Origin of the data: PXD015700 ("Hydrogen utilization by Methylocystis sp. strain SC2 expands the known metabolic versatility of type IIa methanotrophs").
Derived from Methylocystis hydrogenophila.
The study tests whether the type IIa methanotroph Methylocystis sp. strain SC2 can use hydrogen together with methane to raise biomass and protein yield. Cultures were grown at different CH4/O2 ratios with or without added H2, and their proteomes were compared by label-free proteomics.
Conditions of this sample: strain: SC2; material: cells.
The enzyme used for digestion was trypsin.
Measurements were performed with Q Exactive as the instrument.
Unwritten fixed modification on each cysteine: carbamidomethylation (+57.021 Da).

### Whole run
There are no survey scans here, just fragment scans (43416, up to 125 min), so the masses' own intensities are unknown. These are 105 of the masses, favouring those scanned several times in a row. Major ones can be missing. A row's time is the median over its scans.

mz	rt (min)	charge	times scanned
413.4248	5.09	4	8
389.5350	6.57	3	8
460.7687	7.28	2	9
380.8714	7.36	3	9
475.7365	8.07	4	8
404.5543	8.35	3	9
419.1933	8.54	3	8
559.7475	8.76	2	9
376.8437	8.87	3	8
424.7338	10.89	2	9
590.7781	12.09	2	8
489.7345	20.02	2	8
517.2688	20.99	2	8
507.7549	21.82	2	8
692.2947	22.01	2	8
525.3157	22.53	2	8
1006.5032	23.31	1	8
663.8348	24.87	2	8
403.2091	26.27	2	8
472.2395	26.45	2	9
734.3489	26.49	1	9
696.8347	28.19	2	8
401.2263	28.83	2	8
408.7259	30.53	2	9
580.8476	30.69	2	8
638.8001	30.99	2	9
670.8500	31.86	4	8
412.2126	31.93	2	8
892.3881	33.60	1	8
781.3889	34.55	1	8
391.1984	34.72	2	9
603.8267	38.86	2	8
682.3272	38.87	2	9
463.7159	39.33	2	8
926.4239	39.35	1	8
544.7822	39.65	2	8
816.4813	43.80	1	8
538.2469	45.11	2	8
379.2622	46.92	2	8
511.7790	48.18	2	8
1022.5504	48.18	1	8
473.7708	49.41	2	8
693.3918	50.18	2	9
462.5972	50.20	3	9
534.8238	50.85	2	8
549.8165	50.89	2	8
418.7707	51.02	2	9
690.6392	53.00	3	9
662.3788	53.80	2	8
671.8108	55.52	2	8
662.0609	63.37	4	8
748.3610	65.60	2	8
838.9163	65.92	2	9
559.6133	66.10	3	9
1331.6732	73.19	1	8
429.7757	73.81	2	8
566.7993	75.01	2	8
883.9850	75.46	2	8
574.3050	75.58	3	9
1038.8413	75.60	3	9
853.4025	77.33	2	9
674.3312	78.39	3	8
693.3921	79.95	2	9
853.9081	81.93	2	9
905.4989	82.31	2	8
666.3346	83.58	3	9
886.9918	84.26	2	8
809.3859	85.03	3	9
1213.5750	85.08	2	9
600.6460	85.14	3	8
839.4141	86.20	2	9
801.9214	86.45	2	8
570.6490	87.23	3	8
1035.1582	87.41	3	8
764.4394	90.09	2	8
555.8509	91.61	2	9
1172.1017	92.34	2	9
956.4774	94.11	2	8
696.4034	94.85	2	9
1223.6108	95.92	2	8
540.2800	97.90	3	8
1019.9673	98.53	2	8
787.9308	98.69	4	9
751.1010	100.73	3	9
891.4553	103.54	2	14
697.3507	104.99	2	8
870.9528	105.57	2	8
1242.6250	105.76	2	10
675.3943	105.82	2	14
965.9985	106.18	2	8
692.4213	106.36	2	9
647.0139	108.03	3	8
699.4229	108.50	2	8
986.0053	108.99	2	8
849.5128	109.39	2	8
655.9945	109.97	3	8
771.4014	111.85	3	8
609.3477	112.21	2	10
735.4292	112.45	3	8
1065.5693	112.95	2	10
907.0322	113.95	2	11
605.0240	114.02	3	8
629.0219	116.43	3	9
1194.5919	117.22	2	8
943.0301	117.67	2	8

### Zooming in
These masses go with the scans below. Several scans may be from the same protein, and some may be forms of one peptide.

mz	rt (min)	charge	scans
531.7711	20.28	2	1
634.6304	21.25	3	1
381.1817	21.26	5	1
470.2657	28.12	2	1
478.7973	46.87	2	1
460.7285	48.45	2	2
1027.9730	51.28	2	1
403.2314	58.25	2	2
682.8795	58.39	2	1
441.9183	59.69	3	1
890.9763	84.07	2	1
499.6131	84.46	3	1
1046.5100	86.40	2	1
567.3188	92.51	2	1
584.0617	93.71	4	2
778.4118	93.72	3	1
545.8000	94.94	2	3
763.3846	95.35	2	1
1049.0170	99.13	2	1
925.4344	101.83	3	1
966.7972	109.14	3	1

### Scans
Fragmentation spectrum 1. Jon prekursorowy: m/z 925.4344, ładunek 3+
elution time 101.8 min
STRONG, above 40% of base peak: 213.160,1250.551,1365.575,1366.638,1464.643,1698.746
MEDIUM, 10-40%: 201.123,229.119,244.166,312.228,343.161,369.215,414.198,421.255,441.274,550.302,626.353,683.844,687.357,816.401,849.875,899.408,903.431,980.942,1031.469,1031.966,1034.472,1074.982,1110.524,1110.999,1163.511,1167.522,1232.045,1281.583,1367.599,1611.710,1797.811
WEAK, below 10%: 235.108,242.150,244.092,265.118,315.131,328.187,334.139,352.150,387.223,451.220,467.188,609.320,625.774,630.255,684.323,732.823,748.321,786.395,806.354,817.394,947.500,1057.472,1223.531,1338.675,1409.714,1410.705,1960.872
Proposed sequence: LVVENASTYVSFVDSEMSEHEFVR (prob. 99%)
From: UPF0276 protein EHO51_09560 (EHO51_09560, A0A3G8M835, Methylocystis rosea)
Ions assigned: 201.123: int VE-CO; 213.160: b2; 229.119: int VE; 235.108: int SF; 244.092: int EN; 265.118: int TY; 312.228: b3; 315.131: int ENA; 328.187: int VVE; 334.139: int STY-H2O; 343.161: int VEN; 352.150: int STY; 414.198: int VENA; 421.255: y3; 441.274: b4; 451.220: int STYV; 550.302: y4; 609.320: b6-NH3; 625.774: y10^2; 626.353: b6; 687.357: y5; 732.823: y12^2; 806.354: y13^2; 816.401: y6; 849.875: y14^2; 899.408: y15^2; 903.431: y7; 980.942: y16^2; 1031.469: y17^2; 1031.966: y17^2 isotope; 1034.472: y8; 1074.982: y18^2; 1163.511: y9; 1167.522: y20^2; 1223.531: y21-NH3^2; 1232.045: y21^2; 1250.551: y10; 1281.583: y22^2; 1365.575: y11; 1464.643: y12; 1611.710: y13; 1698.746: y14; 1797.811: y15; 1960.872: y16

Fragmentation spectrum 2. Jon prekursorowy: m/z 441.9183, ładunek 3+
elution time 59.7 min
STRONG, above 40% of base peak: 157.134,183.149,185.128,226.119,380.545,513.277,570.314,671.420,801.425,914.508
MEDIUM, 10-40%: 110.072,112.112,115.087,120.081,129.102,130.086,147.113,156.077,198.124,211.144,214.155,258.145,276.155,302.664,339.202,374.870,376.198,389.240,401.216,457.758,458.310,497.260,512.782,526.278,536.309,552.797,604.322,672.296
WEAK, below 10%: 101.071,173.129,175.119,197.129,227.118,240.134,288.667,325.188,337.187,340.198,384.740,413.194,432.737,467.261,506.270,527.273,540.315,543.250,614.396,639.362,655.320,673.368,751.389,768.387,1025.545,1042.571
Proposed sequence: LAPQIGAHFLEK (prob. 99%)
From: Alanine dehydrogenase (ald, A0ABX6EI38, Methylocystis rosea)
Ions assigned: 101.071: immonium Q; 110.072: immonium H; 120.081: immonium F; 129.102: y1-H2O; 130.086: y1-NH3; 147.113: y1; 157.134: a2; 185.128: b2; 198.124: int PQ-CO; 226.119: int PQ; 258.145: y2-H2O; 276.155: y2; 337.187: y5^2; 339.202: int PQI; 380.545: y10^3; 389.240: y3; 401.216: y7^2; 413.194: int GAHF; 457.758: y8^2; 467.261: int PQIGA; 512.782: y9-H2O^2; 513.277: y9-NH3^2; 536.309: y4; 570.314: y10^2; 604.322: int PQIGAH; 673.368: y5; 801.425: y7; 914.508: y8; 1025.545: y9-NH3; 1042.571: y9

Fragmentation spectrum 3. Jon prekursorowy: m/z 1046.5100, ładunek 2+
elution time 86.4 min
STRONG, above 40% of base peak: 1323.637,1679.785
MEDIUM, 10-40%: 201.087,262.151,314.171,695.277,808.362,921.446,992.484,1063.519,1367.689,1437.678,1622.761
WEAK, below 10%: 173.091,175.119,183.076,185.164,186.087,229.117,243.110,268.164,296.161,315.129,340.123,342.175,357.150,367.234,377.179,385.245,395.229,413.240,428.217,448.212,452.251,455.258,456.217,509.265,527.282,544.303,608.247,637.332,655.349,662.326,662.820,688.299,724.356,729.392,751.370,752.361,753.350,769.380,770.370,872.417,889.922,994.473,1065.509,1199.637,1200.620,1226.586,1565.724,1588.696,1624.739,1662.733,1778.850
Proposed sequence: EALVGGQNPYAAILSCADSR (prob. 99%)
From: carbonic anhydrase (F7D13_13630, A0ABX6ENJ8, Methylocystis rosea)
Ions assigned: 173.091: a2; 175.119: y1; 183.076: b2-H2O; 186.087: int GQ; 201.087: b2; 243.110: int QN; 262.151: y2; 296.161: b3-H2O; 314.171: b3; 342.175: int VGGQ; 357.150: int GGQN; 377.179: y3; 385.245: a4; 395.229: b4-H2O; 413.240: b4; 448.212: y4; 452.251: b5-H2O; 527.282: b6; 608.247: y5; 637.332: b7-H2O; 662.326: y12^2; 695.277: y6; 751.370: b8-H2O; 752.361: b8-NH3; 769.380: b8; 808.362: y7; 889.922: y17^2; 921.446: y8; 992.484: y9; 1063.519: y10; 1226.586: y11; 1323.637: y12; 1437.678: y13; 1622.761: y15; 1679.785: y16; 1778.850: y17

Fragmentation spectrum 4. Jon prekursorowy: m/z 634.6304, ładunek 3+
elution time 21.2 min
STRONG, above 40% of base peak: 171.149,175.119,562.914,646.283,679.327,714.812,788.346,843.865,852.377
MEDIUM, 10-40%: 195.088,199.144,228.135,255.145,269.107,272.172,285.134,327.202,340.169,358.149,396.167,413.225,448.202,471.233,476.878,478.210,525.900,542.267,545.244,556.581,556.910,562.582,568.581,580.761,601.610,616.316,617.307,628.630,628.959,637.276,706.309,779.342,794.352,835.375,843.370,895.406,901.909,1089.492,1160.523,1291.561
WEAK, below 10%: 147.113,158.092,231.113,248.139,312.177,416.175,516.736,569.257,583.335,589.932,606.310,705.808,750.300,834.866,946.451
Proposed sequence: VVQFHMAGHTDHETHR (prob. 99%)
From: UPF0276 protein EHO51_09560 (EHO51_09560, A0A3G8M835, Methylocystis rosea)
Ions assigned: 158.092: y1-NH3; 171.149: a2; 175.119: y1; 195.088: int GH; 199.144: b2; 228.135: int VQ; 269.107: int HM; 285.134: int FH; 312.177: y2; 327.202: b3; 340.169: y5^2; 413.225: y3; 416.175: int FHM; 448.202: y7^2; 516.736: y8^2; 525.900: y13^3; 542.267: y4; 545.244: y9^2; 580.761: y10^2; 601.610: y15^3; 628.630: prec-H2O^3; 628.959: prec-NH3^3; 637.276: y11-H2O^2; 646.283: y11^2; 679.327: y5; 705.808: y12-H2O^2; 714.812: y12^2; 779.342: y13-H2O^2; 788.346: y13^2; 794.352: y6; 843.370: y14-H2O^2; 843.865: y14-NH3^2; 852.377: y14^2; 895.406: y7; 901.909: y15^2; 1089.492: y9; 1160.523: y10; 1291.561: y11

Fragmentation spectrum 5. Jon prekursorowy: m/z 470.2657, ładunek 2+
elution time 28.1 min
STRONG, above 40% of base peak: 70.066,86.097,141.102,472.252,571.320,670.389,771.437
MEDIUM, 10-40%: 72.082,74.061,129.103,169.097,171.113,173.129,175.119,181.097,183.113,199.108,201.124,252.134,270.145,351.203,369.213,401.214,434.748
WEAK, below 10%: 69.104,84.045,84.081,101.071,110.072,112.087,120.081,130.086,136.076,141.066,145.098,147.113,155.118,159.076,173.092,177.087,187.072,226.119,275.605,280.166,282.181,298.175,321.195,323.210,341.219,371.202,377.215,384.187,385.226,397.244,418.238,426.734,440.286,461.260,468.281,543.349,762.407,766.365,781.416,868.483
Proposed sequence: APTVVAPER (prob. 99%)
From: Uncharacterized protein (EHO51_04395, A0A3G8M237, Methylocystis rosea)
Ions assigned: 70.066: immonium P; 72.082: immonium V; 74.061: immonium T; 84.045: immonium E-H2O; 112.087: immonium R-NH3; 141.102: a2; 169.097: b2; 171.113: int VA; 173.129: int TV-CO; 175.119: y1; 181.097: int PT-H2O; 183.113: int TV-H2O; 199.108: int PT; 201.124: int TV; 252.134: b3-H2O; 270.145: b3; 280.166: int PTV-H2O; 298.175: int PTV; 341.219: a4; 351.203: b4-H2O; 369.213: b4; 377.215: y7-H2O^2; 384.187: y3-NH3; 397.244: int PTVV; 401.214: y3; 434.748: y8^2; 440.286: a5; 461.260: prec-H2O^2; 468.281: b5; 472.252: y4; 571.320: y5; 670.389: y6; 771.437: y7; 868.483: y8

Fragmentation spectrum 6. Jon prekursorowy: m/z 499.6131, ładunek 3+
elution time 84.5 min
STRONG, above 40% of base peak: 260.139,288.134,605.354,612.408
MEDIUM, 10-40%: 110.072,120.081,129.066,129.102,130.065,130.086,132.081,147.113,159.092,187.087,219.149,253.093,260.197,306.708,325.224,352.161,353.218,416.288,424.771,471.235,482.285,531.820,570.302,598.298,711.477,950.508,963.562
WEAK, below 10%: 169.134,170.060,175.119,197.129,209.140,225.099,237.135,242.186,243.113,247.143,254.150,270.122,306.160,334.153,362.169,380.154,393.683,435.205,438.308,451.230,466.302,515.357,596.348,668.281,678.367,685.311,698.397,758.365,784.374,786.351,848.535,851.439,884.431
Proposed sequence: TWFVDHVPVGVLK (prob. 99%)
From: Uncharacterized protein (EHO51_04395, A0A3G8M237, Methylocystis rosea)
Ions assigned: 110.072: immonium H; 120.081: immonium F; 129.102: y1-H2O; 130.086: y1-NH3; 147.113: y1; 159.092: immonium W; 169.134: int VP-CO; 197.129: int VP; 209.140: int HV-CO; 219.149: int FV-CO; 225.099: int DH-CO; 237.135: int HV; 242.186: y2-H2O; 247.143: int FV; 253.093: int DH; 254.150: int PVG; 260.139: a2; 260.197: y2; 270.122: b2-H2O; 288.134: b2; 306.160: int WF-CO; 306.708: y6^2; 334.153: int WF; 352.161: int VDH; 353.218: int VPVG; 362.169: int FVD; 393.683: b6^2; 416.288: y4; 424.771: y8^2; 435.205: b3; 451.230: int VDHV; 466.302: int PVGVL; 482.285: y9^2; 515.357: y5; 531.820: y10^2; 596.348: y11-H2O^2; 605.354: y11^2; 612.408: y6; 698.397: y12^2; 711.477: y7; 758.365: a6; 786.351: b6; 848.535: y8; 963.562: y9

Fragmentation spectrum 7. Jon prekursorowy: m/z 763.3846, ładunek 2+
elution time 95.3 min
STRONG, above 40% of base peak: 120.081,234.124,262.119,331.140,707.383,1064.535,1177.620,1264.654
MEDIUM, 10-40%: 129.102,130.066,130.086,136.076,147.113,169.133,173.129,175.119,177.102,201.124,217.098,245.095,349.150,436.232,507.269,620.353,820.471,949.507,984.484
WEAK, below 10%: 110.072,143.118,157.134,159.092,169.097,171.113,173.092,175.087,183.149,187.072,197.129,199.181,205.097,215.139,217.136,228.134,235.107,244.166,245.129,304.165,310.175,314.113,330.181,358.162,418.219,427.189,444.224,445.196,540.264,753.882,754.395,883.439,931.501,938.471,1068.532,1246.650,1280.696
Proposed sequence: NFSIDEISLAGGFR (prob. 99%)
From: Uncharacterized protein (EHO51_04395, A0A3G8M237, Methylocystis rosea)
Ions assigned: 120.081: immonium F; 173.129: int SI-CO; 175.119: y1; 177.102: int GF-CO; 201.124: int SI; 205.097: int GF; 217.098: int FS-H2O; 234.124: a2; 235.107: int FS; 245.095: b2-NH3; 262.119: b2; 331.140: b3-H2O; 349.150: b3; 358.162: int IDE; 418.219: y4-H2O; 436.232: y4; 444.224: b4-H2O; 445.196: int SIDE; 507.269: y5; 620.353: y6; 707.383: y7; 820.471: y8; 931.501: y9-H2O; 949.507: y9; 1064.535: y10; 1177.620: y11; 1246.650: y12-H2O; 1264.654: y12

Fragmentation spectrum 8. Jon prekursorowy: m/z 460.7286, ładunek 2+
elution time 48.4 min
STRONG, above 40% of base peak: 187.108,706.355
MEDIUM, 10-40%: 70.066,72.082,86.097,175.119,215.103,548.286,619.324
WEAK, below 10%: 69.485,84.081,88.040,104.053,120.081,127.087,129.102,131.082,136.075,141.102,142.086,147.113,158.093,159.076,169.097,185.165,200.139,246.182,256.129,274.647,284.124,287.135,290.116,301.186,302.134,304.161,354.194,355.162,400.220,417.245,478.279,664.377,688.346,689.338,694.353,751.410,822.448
Proposed sequence: DVSAMIER (prob. 99%)
From: UPF0276 protein EHO51_09560 (EHO51_09560, A0A3G8M835, Methylocystis rosea)
Ions assigned: 72.082: immonium V; 86.097: immonium L/I; 88.040: a1; 104.053: immonium M; 131.082: int SA-CO; 158.093: y1-NH3; 159.076: int SA; 175.119: y1; 187.108: a2; 215.103: b2; 274.647: y4^2; 284.124: b3-H2O; 287.135: y2-NH3; 290.116: int SAM; 302.134: b3; 304.161: y2; 355.162: b4-H2O; 400.220: y3-NH3; 417.245: y3; 548.286: y4; 619.324: y5; 688.346: y6-H2O; 706.355: y6

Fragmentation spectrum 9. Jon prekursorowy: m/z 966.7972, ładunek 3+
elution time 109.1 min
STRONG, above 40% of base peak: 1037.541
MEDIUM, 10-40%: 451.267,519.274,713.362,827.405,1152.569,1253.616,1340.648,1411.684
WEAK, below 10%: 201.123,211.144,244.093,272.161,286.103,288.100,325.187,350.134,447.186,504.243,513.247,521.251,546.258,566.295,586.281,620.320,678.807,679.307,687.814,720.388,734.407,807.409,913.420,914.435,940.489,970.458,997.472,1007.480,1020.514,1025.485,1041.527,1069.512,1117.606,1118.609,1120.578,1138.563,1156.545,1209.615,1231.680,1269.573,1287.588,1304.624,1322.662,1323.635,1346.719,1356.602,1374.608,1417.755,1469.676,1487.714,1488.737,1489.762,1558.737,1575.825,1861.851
Proposed sequence: ADYPVVMHGVSMSLASTDPLNFDYLR (prob. 99%)
From: UPF0276 protein EHO51_09560 (EHO51_09560, A0A3G8M835, Methylocystis rosea)
Ions assigned: 201.123: int SL; 211.144: int PL; 272.161: int SLA; 325.187: int PLN; 350.134: b3; 447.186: b4; 451.267: y3; 519.274: y8^2; 546.258: b5; 566.295: y4; 678.807: b13-H2O^2; 679.307: b13-H2O^2 isotope; 687.814: b13^2; 713.362: y5; 827.405: y6; 913.420: b8; 940.489: y7; 1020.514: y8-NH3; 1037.541: y8; 1069.512: b10; 1152.569: y9; 1156.545: b11; 1253.616: y10; 1269.573: b12-H2O; 1287.588: b12; 1340.648: y11; 1356.602: b13-H2O; 1374.608: b13; 1411.684: y12; 1487.714: b14; 1558.737: b15; 1861.851: b18

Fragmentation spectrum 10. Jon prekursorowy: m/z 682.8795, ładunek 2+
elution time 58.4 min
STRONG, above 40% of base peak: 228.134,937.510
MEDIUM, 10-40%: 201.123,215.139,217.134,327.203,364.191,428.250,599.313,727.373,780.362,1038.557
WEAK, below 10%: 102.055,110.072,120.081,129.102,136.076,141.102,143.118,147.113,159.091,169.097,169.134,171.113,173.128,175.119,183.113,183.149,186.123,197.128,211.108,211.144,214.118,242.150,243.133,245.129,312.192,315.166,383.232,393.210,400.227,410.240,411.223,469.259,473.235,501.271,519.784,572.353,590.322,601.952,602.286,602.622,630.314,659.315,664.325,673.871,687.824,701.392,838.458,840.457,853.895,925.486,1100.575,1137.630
Proposed sequence: LNVTPLPETPGAR (prob. 99%)
From: Quinoprotein dehydrogenase-associated putative ABC transporter substrate-binding protein (F7D13_10900, A0ABX6EIS9, Methylocystis rosea)
Ions assigned: 102.055: immonium E; 173.128: int VT-CO; 175.119: y1; 183.113: int VT-H2O; 183.149: int PL-CO; 186.123: int NV-CO; 201.123: int VT; 211.108: b2-NH3; 211.144: int PL; 214.118: int NV; 228.134: b2; 312.192: int TPL; 315.166: int NVT; 327.203: b3; 364.191: y7^2; 400.227: y4; 410.240: b4-H2O; 411.223: b4-NH3; 428.250: b4; 469.259: y9^2; 519.784: y10^2; 673.871: prec-H2O^2; 727.373: y7; 840.457: y8; 937.510: y9; 1038.557: y10; 1137.630: y11

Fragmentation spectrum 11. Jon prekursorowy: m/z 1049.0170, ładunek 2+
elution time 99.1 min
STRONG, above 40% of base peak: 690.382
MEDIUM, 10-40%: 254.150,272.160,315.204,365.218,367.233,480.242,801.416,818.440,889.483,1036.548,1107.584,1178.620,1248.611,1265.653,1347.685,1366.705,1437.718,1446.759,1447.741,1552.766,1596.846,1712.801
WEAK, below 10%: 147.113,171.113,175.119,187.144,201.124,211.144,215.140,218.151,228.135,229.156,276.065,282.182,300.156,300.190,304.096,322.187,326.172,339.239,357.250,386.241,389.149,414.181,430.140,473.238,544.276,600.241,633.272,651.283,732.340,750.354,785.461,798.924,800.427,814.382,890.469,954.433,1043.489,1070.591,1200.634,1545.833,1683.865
Proposed sequence: GLTICDATSAAFAQPLDFAK (prob. 99%)
From: phosphoserine transaminase (F7D13_10825, A0ABX6EKQ0, Methylocystis rosea)
Ions assigned: 147.113: y1; 171.113: b2; 187.144: int LT-CO; 201.124: y2-NH3; 211.144: int PL; 215.140: int LT; 218.151: y2; 254.150: b3-H2O; 272.160: b3; 276.065: int CD; 326.172: int PLD; 365.218: y3; 367.233: b4-H2O; 389.149: int ICD; 473.238: int PLDF; 480.242: y4; 544.276: int PLDFA; 690.382: y6; 800.427: y7-H2O; 801.416: y7-NH3; 814.382: b8-H2O; 818.440: y7; 889.483: y8; 1036.548: y9; 1043.489: b11-H2O; 1107.584: y10; 1178.620: y11; 1265.653: y12; 1366.705: y13; 1552.766: y15; 1712.801: y16

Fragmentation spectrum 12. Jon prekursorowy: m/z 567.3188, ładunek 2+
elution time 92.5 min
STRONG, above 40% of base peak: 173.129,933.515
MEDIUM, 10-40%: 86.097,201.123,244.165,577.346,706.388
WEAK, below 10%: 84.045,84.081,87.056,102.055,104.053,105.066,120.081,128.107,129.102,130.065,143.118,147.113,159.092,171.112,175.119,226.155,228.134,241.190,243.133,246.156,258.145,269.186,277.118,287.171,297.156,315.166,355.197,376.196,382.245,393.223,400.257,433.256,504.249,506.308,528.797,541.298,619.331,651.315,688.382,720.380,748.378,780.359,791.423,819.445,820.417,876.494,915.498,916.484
Proposed sequence: SIGGLEALFAR (prob. 99%)
From: phosphoserine transaminase (F7D13_10825, A0ABX6EKQ0, Methylocystis rosea)
Ions assigned: 84.045: immonium E-H2O; 86.097: immonium L/I; 102.055: immonium E; 120.081: immonium F; 143.118: int IG-CO; 171.112: int IG; 173.129: a2; 175.119: y1; 201.123: b2; 228.134: int IGG; 243.133: int LE; 246.156: y2; 258.145: b3; 287.171: a4; 297.156: b4-H2O; 315.166: b4; 376.196: y3-NH3; 393.223: y3; 506.308: y4; 577.346: y5; 688.382: y6-H2O; 706.388: y6; 876.494: y8; 915.498: y9-H2O; 916.484: y9-NH3; 933.515: y9

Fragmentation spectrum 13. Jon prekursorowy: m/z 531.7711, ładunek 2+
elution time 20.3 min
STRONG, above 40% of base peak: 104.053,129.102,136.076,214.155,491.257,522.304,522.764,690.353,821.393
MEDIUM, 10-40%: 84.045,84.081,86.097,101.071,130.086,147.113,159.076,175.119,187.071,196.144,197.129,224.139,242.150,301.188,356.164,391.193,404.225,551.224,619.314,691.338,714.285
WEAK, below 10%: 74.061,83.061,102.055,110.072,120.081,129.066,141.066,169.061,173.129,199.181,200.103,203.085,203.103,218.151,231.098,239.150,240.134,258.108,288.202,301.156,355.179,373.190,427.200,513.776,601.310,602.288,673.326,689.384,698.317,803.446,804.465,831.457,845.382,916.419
Proposed sequence: QLMAQSGTAR (prob. 99%)
From: Uncharacterized protein (EHO51_04395, A0A3G8M237, Methylocystis rosea)
Ions assigned: 74.061: immonium T; 84.045: immonium Q-NH3; 86.097: immonium L/I; 101.071: a1; 104.053: immonium M; 141.066: int GT-H2O; 159.076: int GT; 175.119: y1; 200.103: int AQ; 203.085: int MA; 214.155: a2; 224.139: b2-H2O; 242.150: b2; 301.156: y6-H2O^2; 355.179: b3-H2O; 356.164: b3-NH3; 373.190: b3; 404.225: y4; 427.200: b4-NH3; 491.257: y5; 522.764: prec-H2O^2; 601.310: y6-H2O; 602.288: y6-NH3; 619.314: y6; 673.326: y7-NH3; 690.353: y7; 821.393: y8

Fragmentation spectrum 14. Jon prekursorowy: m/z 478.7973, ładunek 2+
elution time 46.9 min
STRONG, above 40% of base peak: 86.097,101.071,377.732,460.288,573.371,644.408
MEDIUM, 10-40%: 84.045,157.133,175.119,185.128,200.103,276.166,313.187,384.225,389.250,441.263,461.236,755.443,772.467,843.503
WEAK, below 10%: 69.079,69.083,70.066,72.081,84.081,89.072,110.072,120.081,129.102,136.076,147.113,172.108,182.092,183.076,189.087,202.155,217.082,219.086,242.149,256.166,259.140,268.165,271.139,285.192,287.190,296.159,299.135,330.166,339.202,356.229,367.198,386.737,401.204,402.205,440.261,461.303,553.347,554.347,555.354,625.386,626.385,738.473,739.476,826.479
Proposed sequence: LAQAIALTR (prob. 99%)
From: phosphoserine transaminase (F7D13_10825, A0ABX6EKQ0, Methylocystis rosea)
Ions assigned: 84.045: immonium Q-NH3; 86.097: immonium L/I; 101.071: immonium Q; 157.133: a2; 172.108: int AQ-CO; 175.119: y1; 185.128: b2; 200.103: int AQ; 256.166: int AIA; 259.140: y2-NH3; 271.139: int AQA; 276.166: y2; 285.192: a3; 287.190: y5^2; 296.159: b3-NH3; 313.187: b3; 356.229: a4; 367.198: b4-NH3; 377.732: y7-H2O^2; 384.225: b4; 386.737: y7^2; 389.250: y3; 460.288: y4; 573.371: y5; 644.408: y6; 755.443: y7-NH3; 772.467: y7; 826.479: y8-NH3; 843.503: y8
Apparently also in the isolation window: SELALPPAR, 2+, precursor 477.27. Ions: 217.082: b2; 330.166: b3; 401.204: b4; 440.261: y4; 553.347: y5

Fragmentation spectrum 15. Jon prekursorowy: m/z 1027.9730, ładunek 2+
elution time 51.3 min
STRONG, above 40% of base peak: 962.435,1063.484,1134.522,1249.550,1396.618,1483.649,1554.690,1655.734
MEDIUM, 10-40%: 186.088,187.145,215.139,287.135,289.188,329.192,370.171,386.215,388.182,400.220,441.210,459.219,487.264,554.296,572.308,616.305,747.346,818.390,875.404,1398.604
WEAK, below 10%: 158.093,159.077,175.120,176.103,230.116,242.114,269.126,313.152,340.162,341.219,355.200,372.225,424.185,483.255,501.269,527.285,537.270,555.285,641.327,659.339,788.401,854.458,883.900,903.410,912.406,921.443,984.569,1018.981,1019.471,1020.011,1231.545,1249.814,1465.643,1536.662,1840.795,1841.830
Proposed sequence: ITGQTASFDATSGAMETGPGR (prob. 99%)
From: Uncharacterized protein (EHO51_04395, A0A3G8M237, Methylocystis rosea)
Ions assigned: 158.093: y1-NH3; 159.077: int TG; 175.120: y1; 186.088: int GQ; 187.145: a2; 215.139: b2; 230.116: int QT; 269.126: int TGQ-H2O; 287.135: int TGQ; 313.152: int TGPG; 329.192: y3; 372.225: a4; 386.215: y4; 388.182: int TGQT; 400.220: b4; 483.255: b5-H2O; 487.264: y5; 501.269: b5; 554.296: b6-H2O; 572.308: b6; 616.305: y6; 641.327: b7-H2O; 659.339: b7; 747.346: y7; 788.401: b8-H2O; 818.390: y8; 875.404: y9; 912.406: y19-NH3^2; 962.435: y10; 1018.981: prec-H2O^2; 1019.471: prec-NH3^2; 1063.484: y11; 1134.522: y12; 1231.545: y13-H2O; 1249.550: y13; 1396.618: y14; 1465.643: y15-H2O; 1483.649: y15; 1554.690: y16; 1655.734: y17

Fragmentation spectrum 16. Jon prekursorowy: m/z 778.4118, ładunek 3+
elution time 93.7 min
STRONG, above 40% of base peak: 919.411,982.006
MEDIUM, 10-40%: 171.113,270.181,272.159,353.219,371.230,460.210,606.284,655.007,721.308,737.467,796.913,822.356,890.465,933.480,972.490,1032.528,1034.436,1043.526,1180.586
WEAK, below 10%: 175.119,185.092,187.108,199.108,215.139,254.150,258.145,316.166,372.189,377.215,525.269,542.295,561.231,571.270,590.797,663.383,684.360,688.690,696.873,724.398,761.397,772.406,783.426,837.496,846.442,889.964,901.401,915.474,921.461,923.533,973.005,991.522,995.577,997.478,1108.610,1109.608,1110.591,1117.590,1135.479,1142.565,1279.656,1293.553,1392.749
Proposed sequence: VGLTPSSVAELAHAGHE[+14.0157]VFIER (prob. 80%) or other (prob. 20%)
From: Alanine dehydrogenase (ald, A0ABX6EI38, Methylocystis rosea), if the peptide is right
Ions assigned: 175.119: y1; 254.150: int GLT-H2O; 258.145: int SVA; 270.181: b3; 272.159: int GLT; 353.219: b4-H2O; 371.230: b4; 571.270: int PSSVAE; 663.383: y5; 688.690: y19^3; 696.873: y12^2; 761.397: y13^2; 772.406: prec-H2O^3; 796.913: y14^2; 846.442: y15^2; 889.964: y16^2; 890.465: y16^2 isotope; 933.480: y17^2; 973.005: y18-H2O^2; 982.006: y18^2; 1032.528: y19^2; 1117.590: y21^2; 1279.656: y11; 1392.749: y12

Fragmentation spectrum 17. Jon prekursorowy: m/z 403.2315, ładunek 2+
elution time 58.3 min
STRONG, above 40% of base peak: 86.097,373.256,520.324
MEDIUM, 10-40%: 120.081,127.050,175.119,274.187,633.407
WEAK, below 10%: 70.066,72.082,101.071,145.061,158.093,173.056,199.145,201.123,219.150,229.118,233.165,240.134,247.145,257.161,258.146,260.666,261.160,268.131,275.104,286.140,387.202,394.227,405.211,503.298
Proposed sequence: GDLFVVR (prob. 99%)
From: carbonic anhydrase (F7D13_13630, A0ABX6ENJ8, Methylocystis rosea)
Ions assigned: 72.082: immonium V; 86.097: immonium L/I; 120.081: immonium F; 145.061: a2; 158.093: y1-NH3; 173.056: b2; 175.119: y1; 199.145: int VV; 201.123: int DL-CO; 219.150: int FV-CO; 229.118: int DL; 233.165: int LF-CO; 247.145: int FV; 257.161: y2-NH3; 258.146: a3; 260.666: y4^2; 261.160: int LF; 268.131: b3-H2O; 274.187: y2; 286.140: b3; 373.256: y3; 394.227: prec-H2O^2; 503.298: y4-NH3; 520.324: y4; 633.407: y5

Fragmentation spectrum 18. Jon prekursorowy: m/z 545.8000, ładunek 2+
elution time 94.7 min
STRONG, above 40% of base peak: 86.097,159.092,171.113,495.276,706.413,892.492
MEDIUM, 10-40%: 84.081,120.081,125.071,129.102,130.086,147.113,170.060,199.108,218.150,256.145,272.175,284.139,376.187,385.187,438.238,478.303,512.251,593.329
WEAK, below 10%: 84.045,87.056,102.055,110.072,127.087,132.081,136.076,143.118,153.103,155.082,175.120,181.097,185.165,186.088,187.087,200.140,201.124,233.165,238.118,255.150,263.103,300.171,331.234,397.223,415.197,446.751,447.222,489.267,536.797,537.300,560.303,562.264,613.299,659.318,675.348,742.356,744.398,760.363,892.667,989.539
Proposed sequence: TPWIDFLAK (prob. 99%)
From: phosphoserine transaminase (F7D13_10825, A0ABX6EKQ0, Methylocystis rosea)
Ions assigned: 84.081: immonium K-NH3; 86.097: immonium L/I; 120.081: immonium F; 129.102: y1-H2O; 130.086: y1-NH3; 147.113: y1; 159.092: immonium W; 171.113: a2; 181.097: b2-H2O; 199.108: b2; 200.140: y2-H2O; 201.124: y2-NH3; 218.150: y2; 256.145: int PW-CO; 263.103: int DF; 272.175: int WI-CO; 284.139: int PW; 300.171: int WI; 331.234: y3; 376.187: int IDF; 385.187: b3; 397.223: int PWI; 415.197: int WID; 438.238: y7-NH3^2; 446.751: y7^2; 447.222: int DFLA; 478.303: y4; 489.267: int IDFL; 495.276: y8^2; 512.251: int PWID; 536.797: prec-H2O^2; 537.300: prec-H2O^2 isotope; 562.264: int WIDF; 593.329: y5; 613.299: b5; 659.318: int PWIDF; 706.413: y6; 742.356: b6-H2O; 760.363: b6; 892.492: y7; 989.539: y8

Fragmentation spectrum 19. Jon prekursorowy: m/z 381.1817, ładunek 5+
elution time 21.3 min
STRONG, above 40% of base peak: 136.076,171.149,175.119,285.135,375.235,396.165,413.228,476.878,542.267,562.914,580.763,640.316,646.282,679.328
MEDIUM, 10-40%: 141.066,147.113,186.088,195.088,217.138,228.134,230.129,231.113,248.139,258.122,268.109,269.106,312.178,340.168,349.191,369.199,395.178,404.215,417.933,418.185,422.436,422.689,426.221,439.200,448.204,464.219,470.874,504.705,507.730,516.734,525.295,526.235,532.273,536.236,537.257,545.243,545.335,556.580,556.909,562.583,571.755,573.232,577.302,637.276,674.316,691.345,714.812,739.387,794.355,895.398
The same neutral mass as scan 4, in a different charge state and at about the same time. The peaks in common include that scan's y6, y7, y7^2, y8^2, y9^2, y10^2, y11^2 and y12^2.
Proposed sequence: VVQFHMAGHTDHETHR (prob. 99%)
From: UPF0276 protein EHO51_09560 (EHO51_09560, A0A3G8M835, Methylocystis rosea)
Ions assigned: 171.149: a2; 175.119: y1; 195.088: int GH; 228.134: int VQ; 269.106: int HM; 285.135: int FH; 312.178: y2; 340.168: y5^2; 413.228: y3; 439.200: y7-H2O^2; 448.204: y7^2; 476.878: y12^3; 507.730: y8-H2O^2; 516.734: y8^2; 536.236: y9-H2O^2; 542.267: y4; 545.243: y9^2; 571.755: y10-H2O^2; 580.763: y10^2; 637.276: y11-H2O^2; 646.282: y11^2; 679.328: y5; 714.812: y12^2; 794.355: y6; 895.398: y7
Apparently also in the isolation window: ANIDAMK, 2+, precursor 381.69. Ions: 147.113: y1; 186.088: b2; 349.191: y3; 464.219: y4; 577.302: y5; 691.345: y6

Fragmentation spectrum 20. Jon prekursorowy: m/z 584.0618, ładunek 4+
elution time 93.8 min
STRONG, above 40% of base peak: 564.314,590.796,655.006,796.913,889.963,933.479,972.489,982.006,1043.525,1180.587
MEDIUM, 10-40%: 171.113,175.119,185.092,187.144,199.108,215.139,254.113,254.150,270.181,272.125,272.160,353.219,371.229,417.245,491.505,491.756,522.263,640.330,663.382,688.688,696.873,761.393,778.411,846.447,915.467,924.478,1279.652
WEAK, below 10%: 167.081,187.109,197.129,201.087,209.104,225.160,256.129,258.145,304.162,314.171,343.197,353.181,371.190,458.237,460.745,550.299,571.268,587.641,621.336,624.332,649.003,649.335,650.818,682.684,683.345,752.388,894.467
Proposed sequence: VGLTPSSVAELAHAGHE[+14.0157]VFIER (prob. 80%) or other (prob. 20%)
From: Alanine dehydrogenase (ald, A0ABX6EI38, Methylocystis rosea), if the peptide is right
Ions assigned: 167.081: int PS-H2O; 171.113: int GL; 175.119: y1; 185.092: int PS; 187.109: int SV; 187.144: int LT-CO; 197.129: int LT-H2O; 199.108: int TP; 201.087: int AE; 209.104: int AH; 215.139: int LT; 254.113: int PSS-H2O; 254.150: int GLT-H2O; 258.145: int SVA; 270.181: b3; 272.125: int PSS; 272.160: int GLT; 304.162: y2; 314.171: int AEL; 353.219: b4-H2O; 371.190: int PSSV; 371.229: b4; 417.245: y3; 491.756: y8-H2O^2; 564.314: y4; 571.268: int PSSVAE; 624.332: b7-H2O; 640.330: y11^2; 655.006: y18^3; 663.382: y5; 688.688: y19^3; 696.873: y12^2; 752.388: y13-H2O^2; 761.393: y13^2; 778.411: prec^3; 796.913: y14^2; 846.447: y15^2; 889.963: y16^2; 924.478: y17-H2O^2; 933.479: y17^2; 982.006: y18^2; 1279.652: y11

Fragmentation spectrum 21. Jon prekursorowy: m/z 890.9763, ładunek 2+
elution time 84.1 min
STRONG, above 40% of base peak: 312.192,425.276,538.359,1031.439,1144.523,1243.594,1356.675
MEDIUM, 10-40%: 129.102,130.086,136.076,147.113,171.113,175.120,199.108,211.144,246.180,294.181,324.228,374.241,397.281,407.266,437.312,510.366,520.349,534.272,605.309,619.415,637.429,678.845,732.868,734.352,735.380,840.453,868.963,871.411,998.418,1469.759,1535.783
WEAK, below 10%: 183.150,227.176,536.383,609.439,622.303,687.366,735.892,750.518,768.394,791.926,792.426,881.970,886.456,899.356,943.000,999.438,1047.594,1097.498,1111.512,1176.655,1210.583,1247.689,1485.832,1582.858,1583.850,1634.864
Proposed sequence: TPLILVLCHEACGAVK (prob. 99%)
From: carbonic anhydrase (F7D13_13630, A0ABX6ENJ8, Methylocystis rosea)
Ions assigned: 129.102: y1-H2O; 130.086: y1-NH3; 147.113: y1; 171.113: a2; 183.150: int PL-CO; 199.108: b2; 211.144: int PL; 227.176: int LI; 246.180: y2; 294.181: b3-H2O; 312.192: b3; 324.228: int PLI; 374.241: y4; 397.281: a4; 407.266: b4-H2O; 425.276: b4; 437.312: int PLIL; 510.366: a5; 520.349: b5-H2O; 534.272: y5; 536.383: int PLILV; 538.359: b5; 605.309: y6; 619.415: b6-H2O; 622.303: y11^2; 637.429: b6; 678.845: y12^2; 732.868: b13^2; 734.352: y7; 735.380: y13^2; 750.518: b7; 768.394: b14^2; 791.926: y14^2; 792.426: y14^2 isotope; 840.453: y15^2; 871.411: y8; 881.970: prec-H2O^2; 1031.439: y9; 1047.594: b9; 1144.523: y10; 1176.655: b10; 1243.594: y11; 1247.689: b11; 1356.675: y12; 1469.759: y13; 1535.783: b14; 1582.858: y14; 1583.850: y14 isotope

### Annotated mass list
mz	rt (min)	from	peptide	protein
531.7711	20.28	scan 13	QLMAQSGTAR	Uncharacterized protein (A0A3G8M237)
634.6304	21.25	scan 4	VVQFHMAGHTDHETHR	UPF0276 protein EHO51_09560 (A0A3G8M835)
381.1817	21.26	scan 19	VVQFHMAGHTDHETHR	UPF0276 protein EHO51_09560 (A0A3G8M835)
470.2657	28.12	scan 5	APTVVAPER	Uncharacterized protein (A0A3G8M237)
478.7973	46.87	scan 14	LAQAIALTR	phosphoserine transaminase (A0ABX6EKQ0)
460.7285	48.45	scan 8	DVSAMIER	UPF0276 protein EHO51_09560 (A0A3G8M835)
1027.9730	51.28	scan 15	ITGQTASFDATSGAMETGPGR	Uncharacterized protein (A0A3G8M237)
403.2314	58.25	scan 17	GDLFVVR	carbonic anhydrase (A0ABX6ENJ8)
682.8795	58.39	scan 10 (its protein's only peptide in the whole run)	LNVTPLPETPGAR	Quinoprotein dehydrogenase-associated putative ABC transporter substrate-binding protein (A0ABX6EIS9) (rests on one peptide)
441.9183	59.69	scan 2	LAPQIGAHFLEK	ald
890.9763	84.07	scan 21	TPLILVLCHEACGAVK	carbonic anhydrase (A0ABX6ENJ8)
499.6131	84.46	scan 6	TWFVDHVPVGVLK	Uncharacterized protein (A0A3G8M237)
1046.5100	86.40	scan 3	EALVGGQNPYAAILSCADSR	carbonic anhydrase (A0ABX6ENJ8)
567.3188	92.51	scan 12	SIGGLEALFAR	phosphoserine transaminase (A0ABX6EKQ0)
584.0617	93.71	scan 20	VGLTPSSVAELAHAGHE[+14.0157]VFIER (uncertain)	ald, if the peptide is right
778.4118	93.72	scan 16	VGLTPSSVAELAHAGHE[+14.0157]VFIER (uncertain)	ald, if the peptide is right
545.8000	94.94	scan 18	TPWIDFLAK	phosphoserine transaminase (A0ABX6EKQ0)
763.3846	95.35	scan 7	NFSIDEISLAGGFR	Uncharacterized protein (A0A3G8M237)
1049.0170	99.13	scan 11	GLTICDATSAAFAQPLDFAK	phosphoserine transaminase (A0ABX6EKQ0)
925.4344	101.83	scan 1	LVVENASTYVSFVDSEMSEHEFVR	UPF0276 protein EHO51_09560 (A0A3G8M835)
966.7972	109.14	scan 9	ADYPVVMHGVSMSLASTDPLNFDYLR	UPF0276 protein EHO51_09560 (A0A3G8M835)

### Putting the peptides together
- Scans 1, 4, 8, 9 and 19: 4 peptides of UPF0276 protein EHO51_09560 (EHO51_09560, A0A3G8M835, Methylocystis rosea). These scans cover residues 54-79, 138-161, 201-216 and 241-248 of its 281 residues.
- Scans 3, 17 and 21: 3 peptides of carbonic anhydrase (F7D13_13630, A0ABX6ENJ8, Methylocystis rosea). These scans cover residues 93-112, 124-130 and 153-168 of its 255 residues.
- Scans 5, 6, 7, 13 and 15: 5 peptides of Uncharacterized protein (EHO51_04395, A0A3G8M237, Methylocystis rosea). These scans cover residues 301-314, 427-435, 515-527, 584-604 and 1025-1034 of its 1171 residues.
- Scans 11, 12, 14 and 18: 4 peptides of phosphoserine transaminase (F7D13_10825, A0ABX6EKQ0, Methylocystis rosea). These scans cover residues 53-61, 168-187, 269-279 and 294-302 of its 393 residues.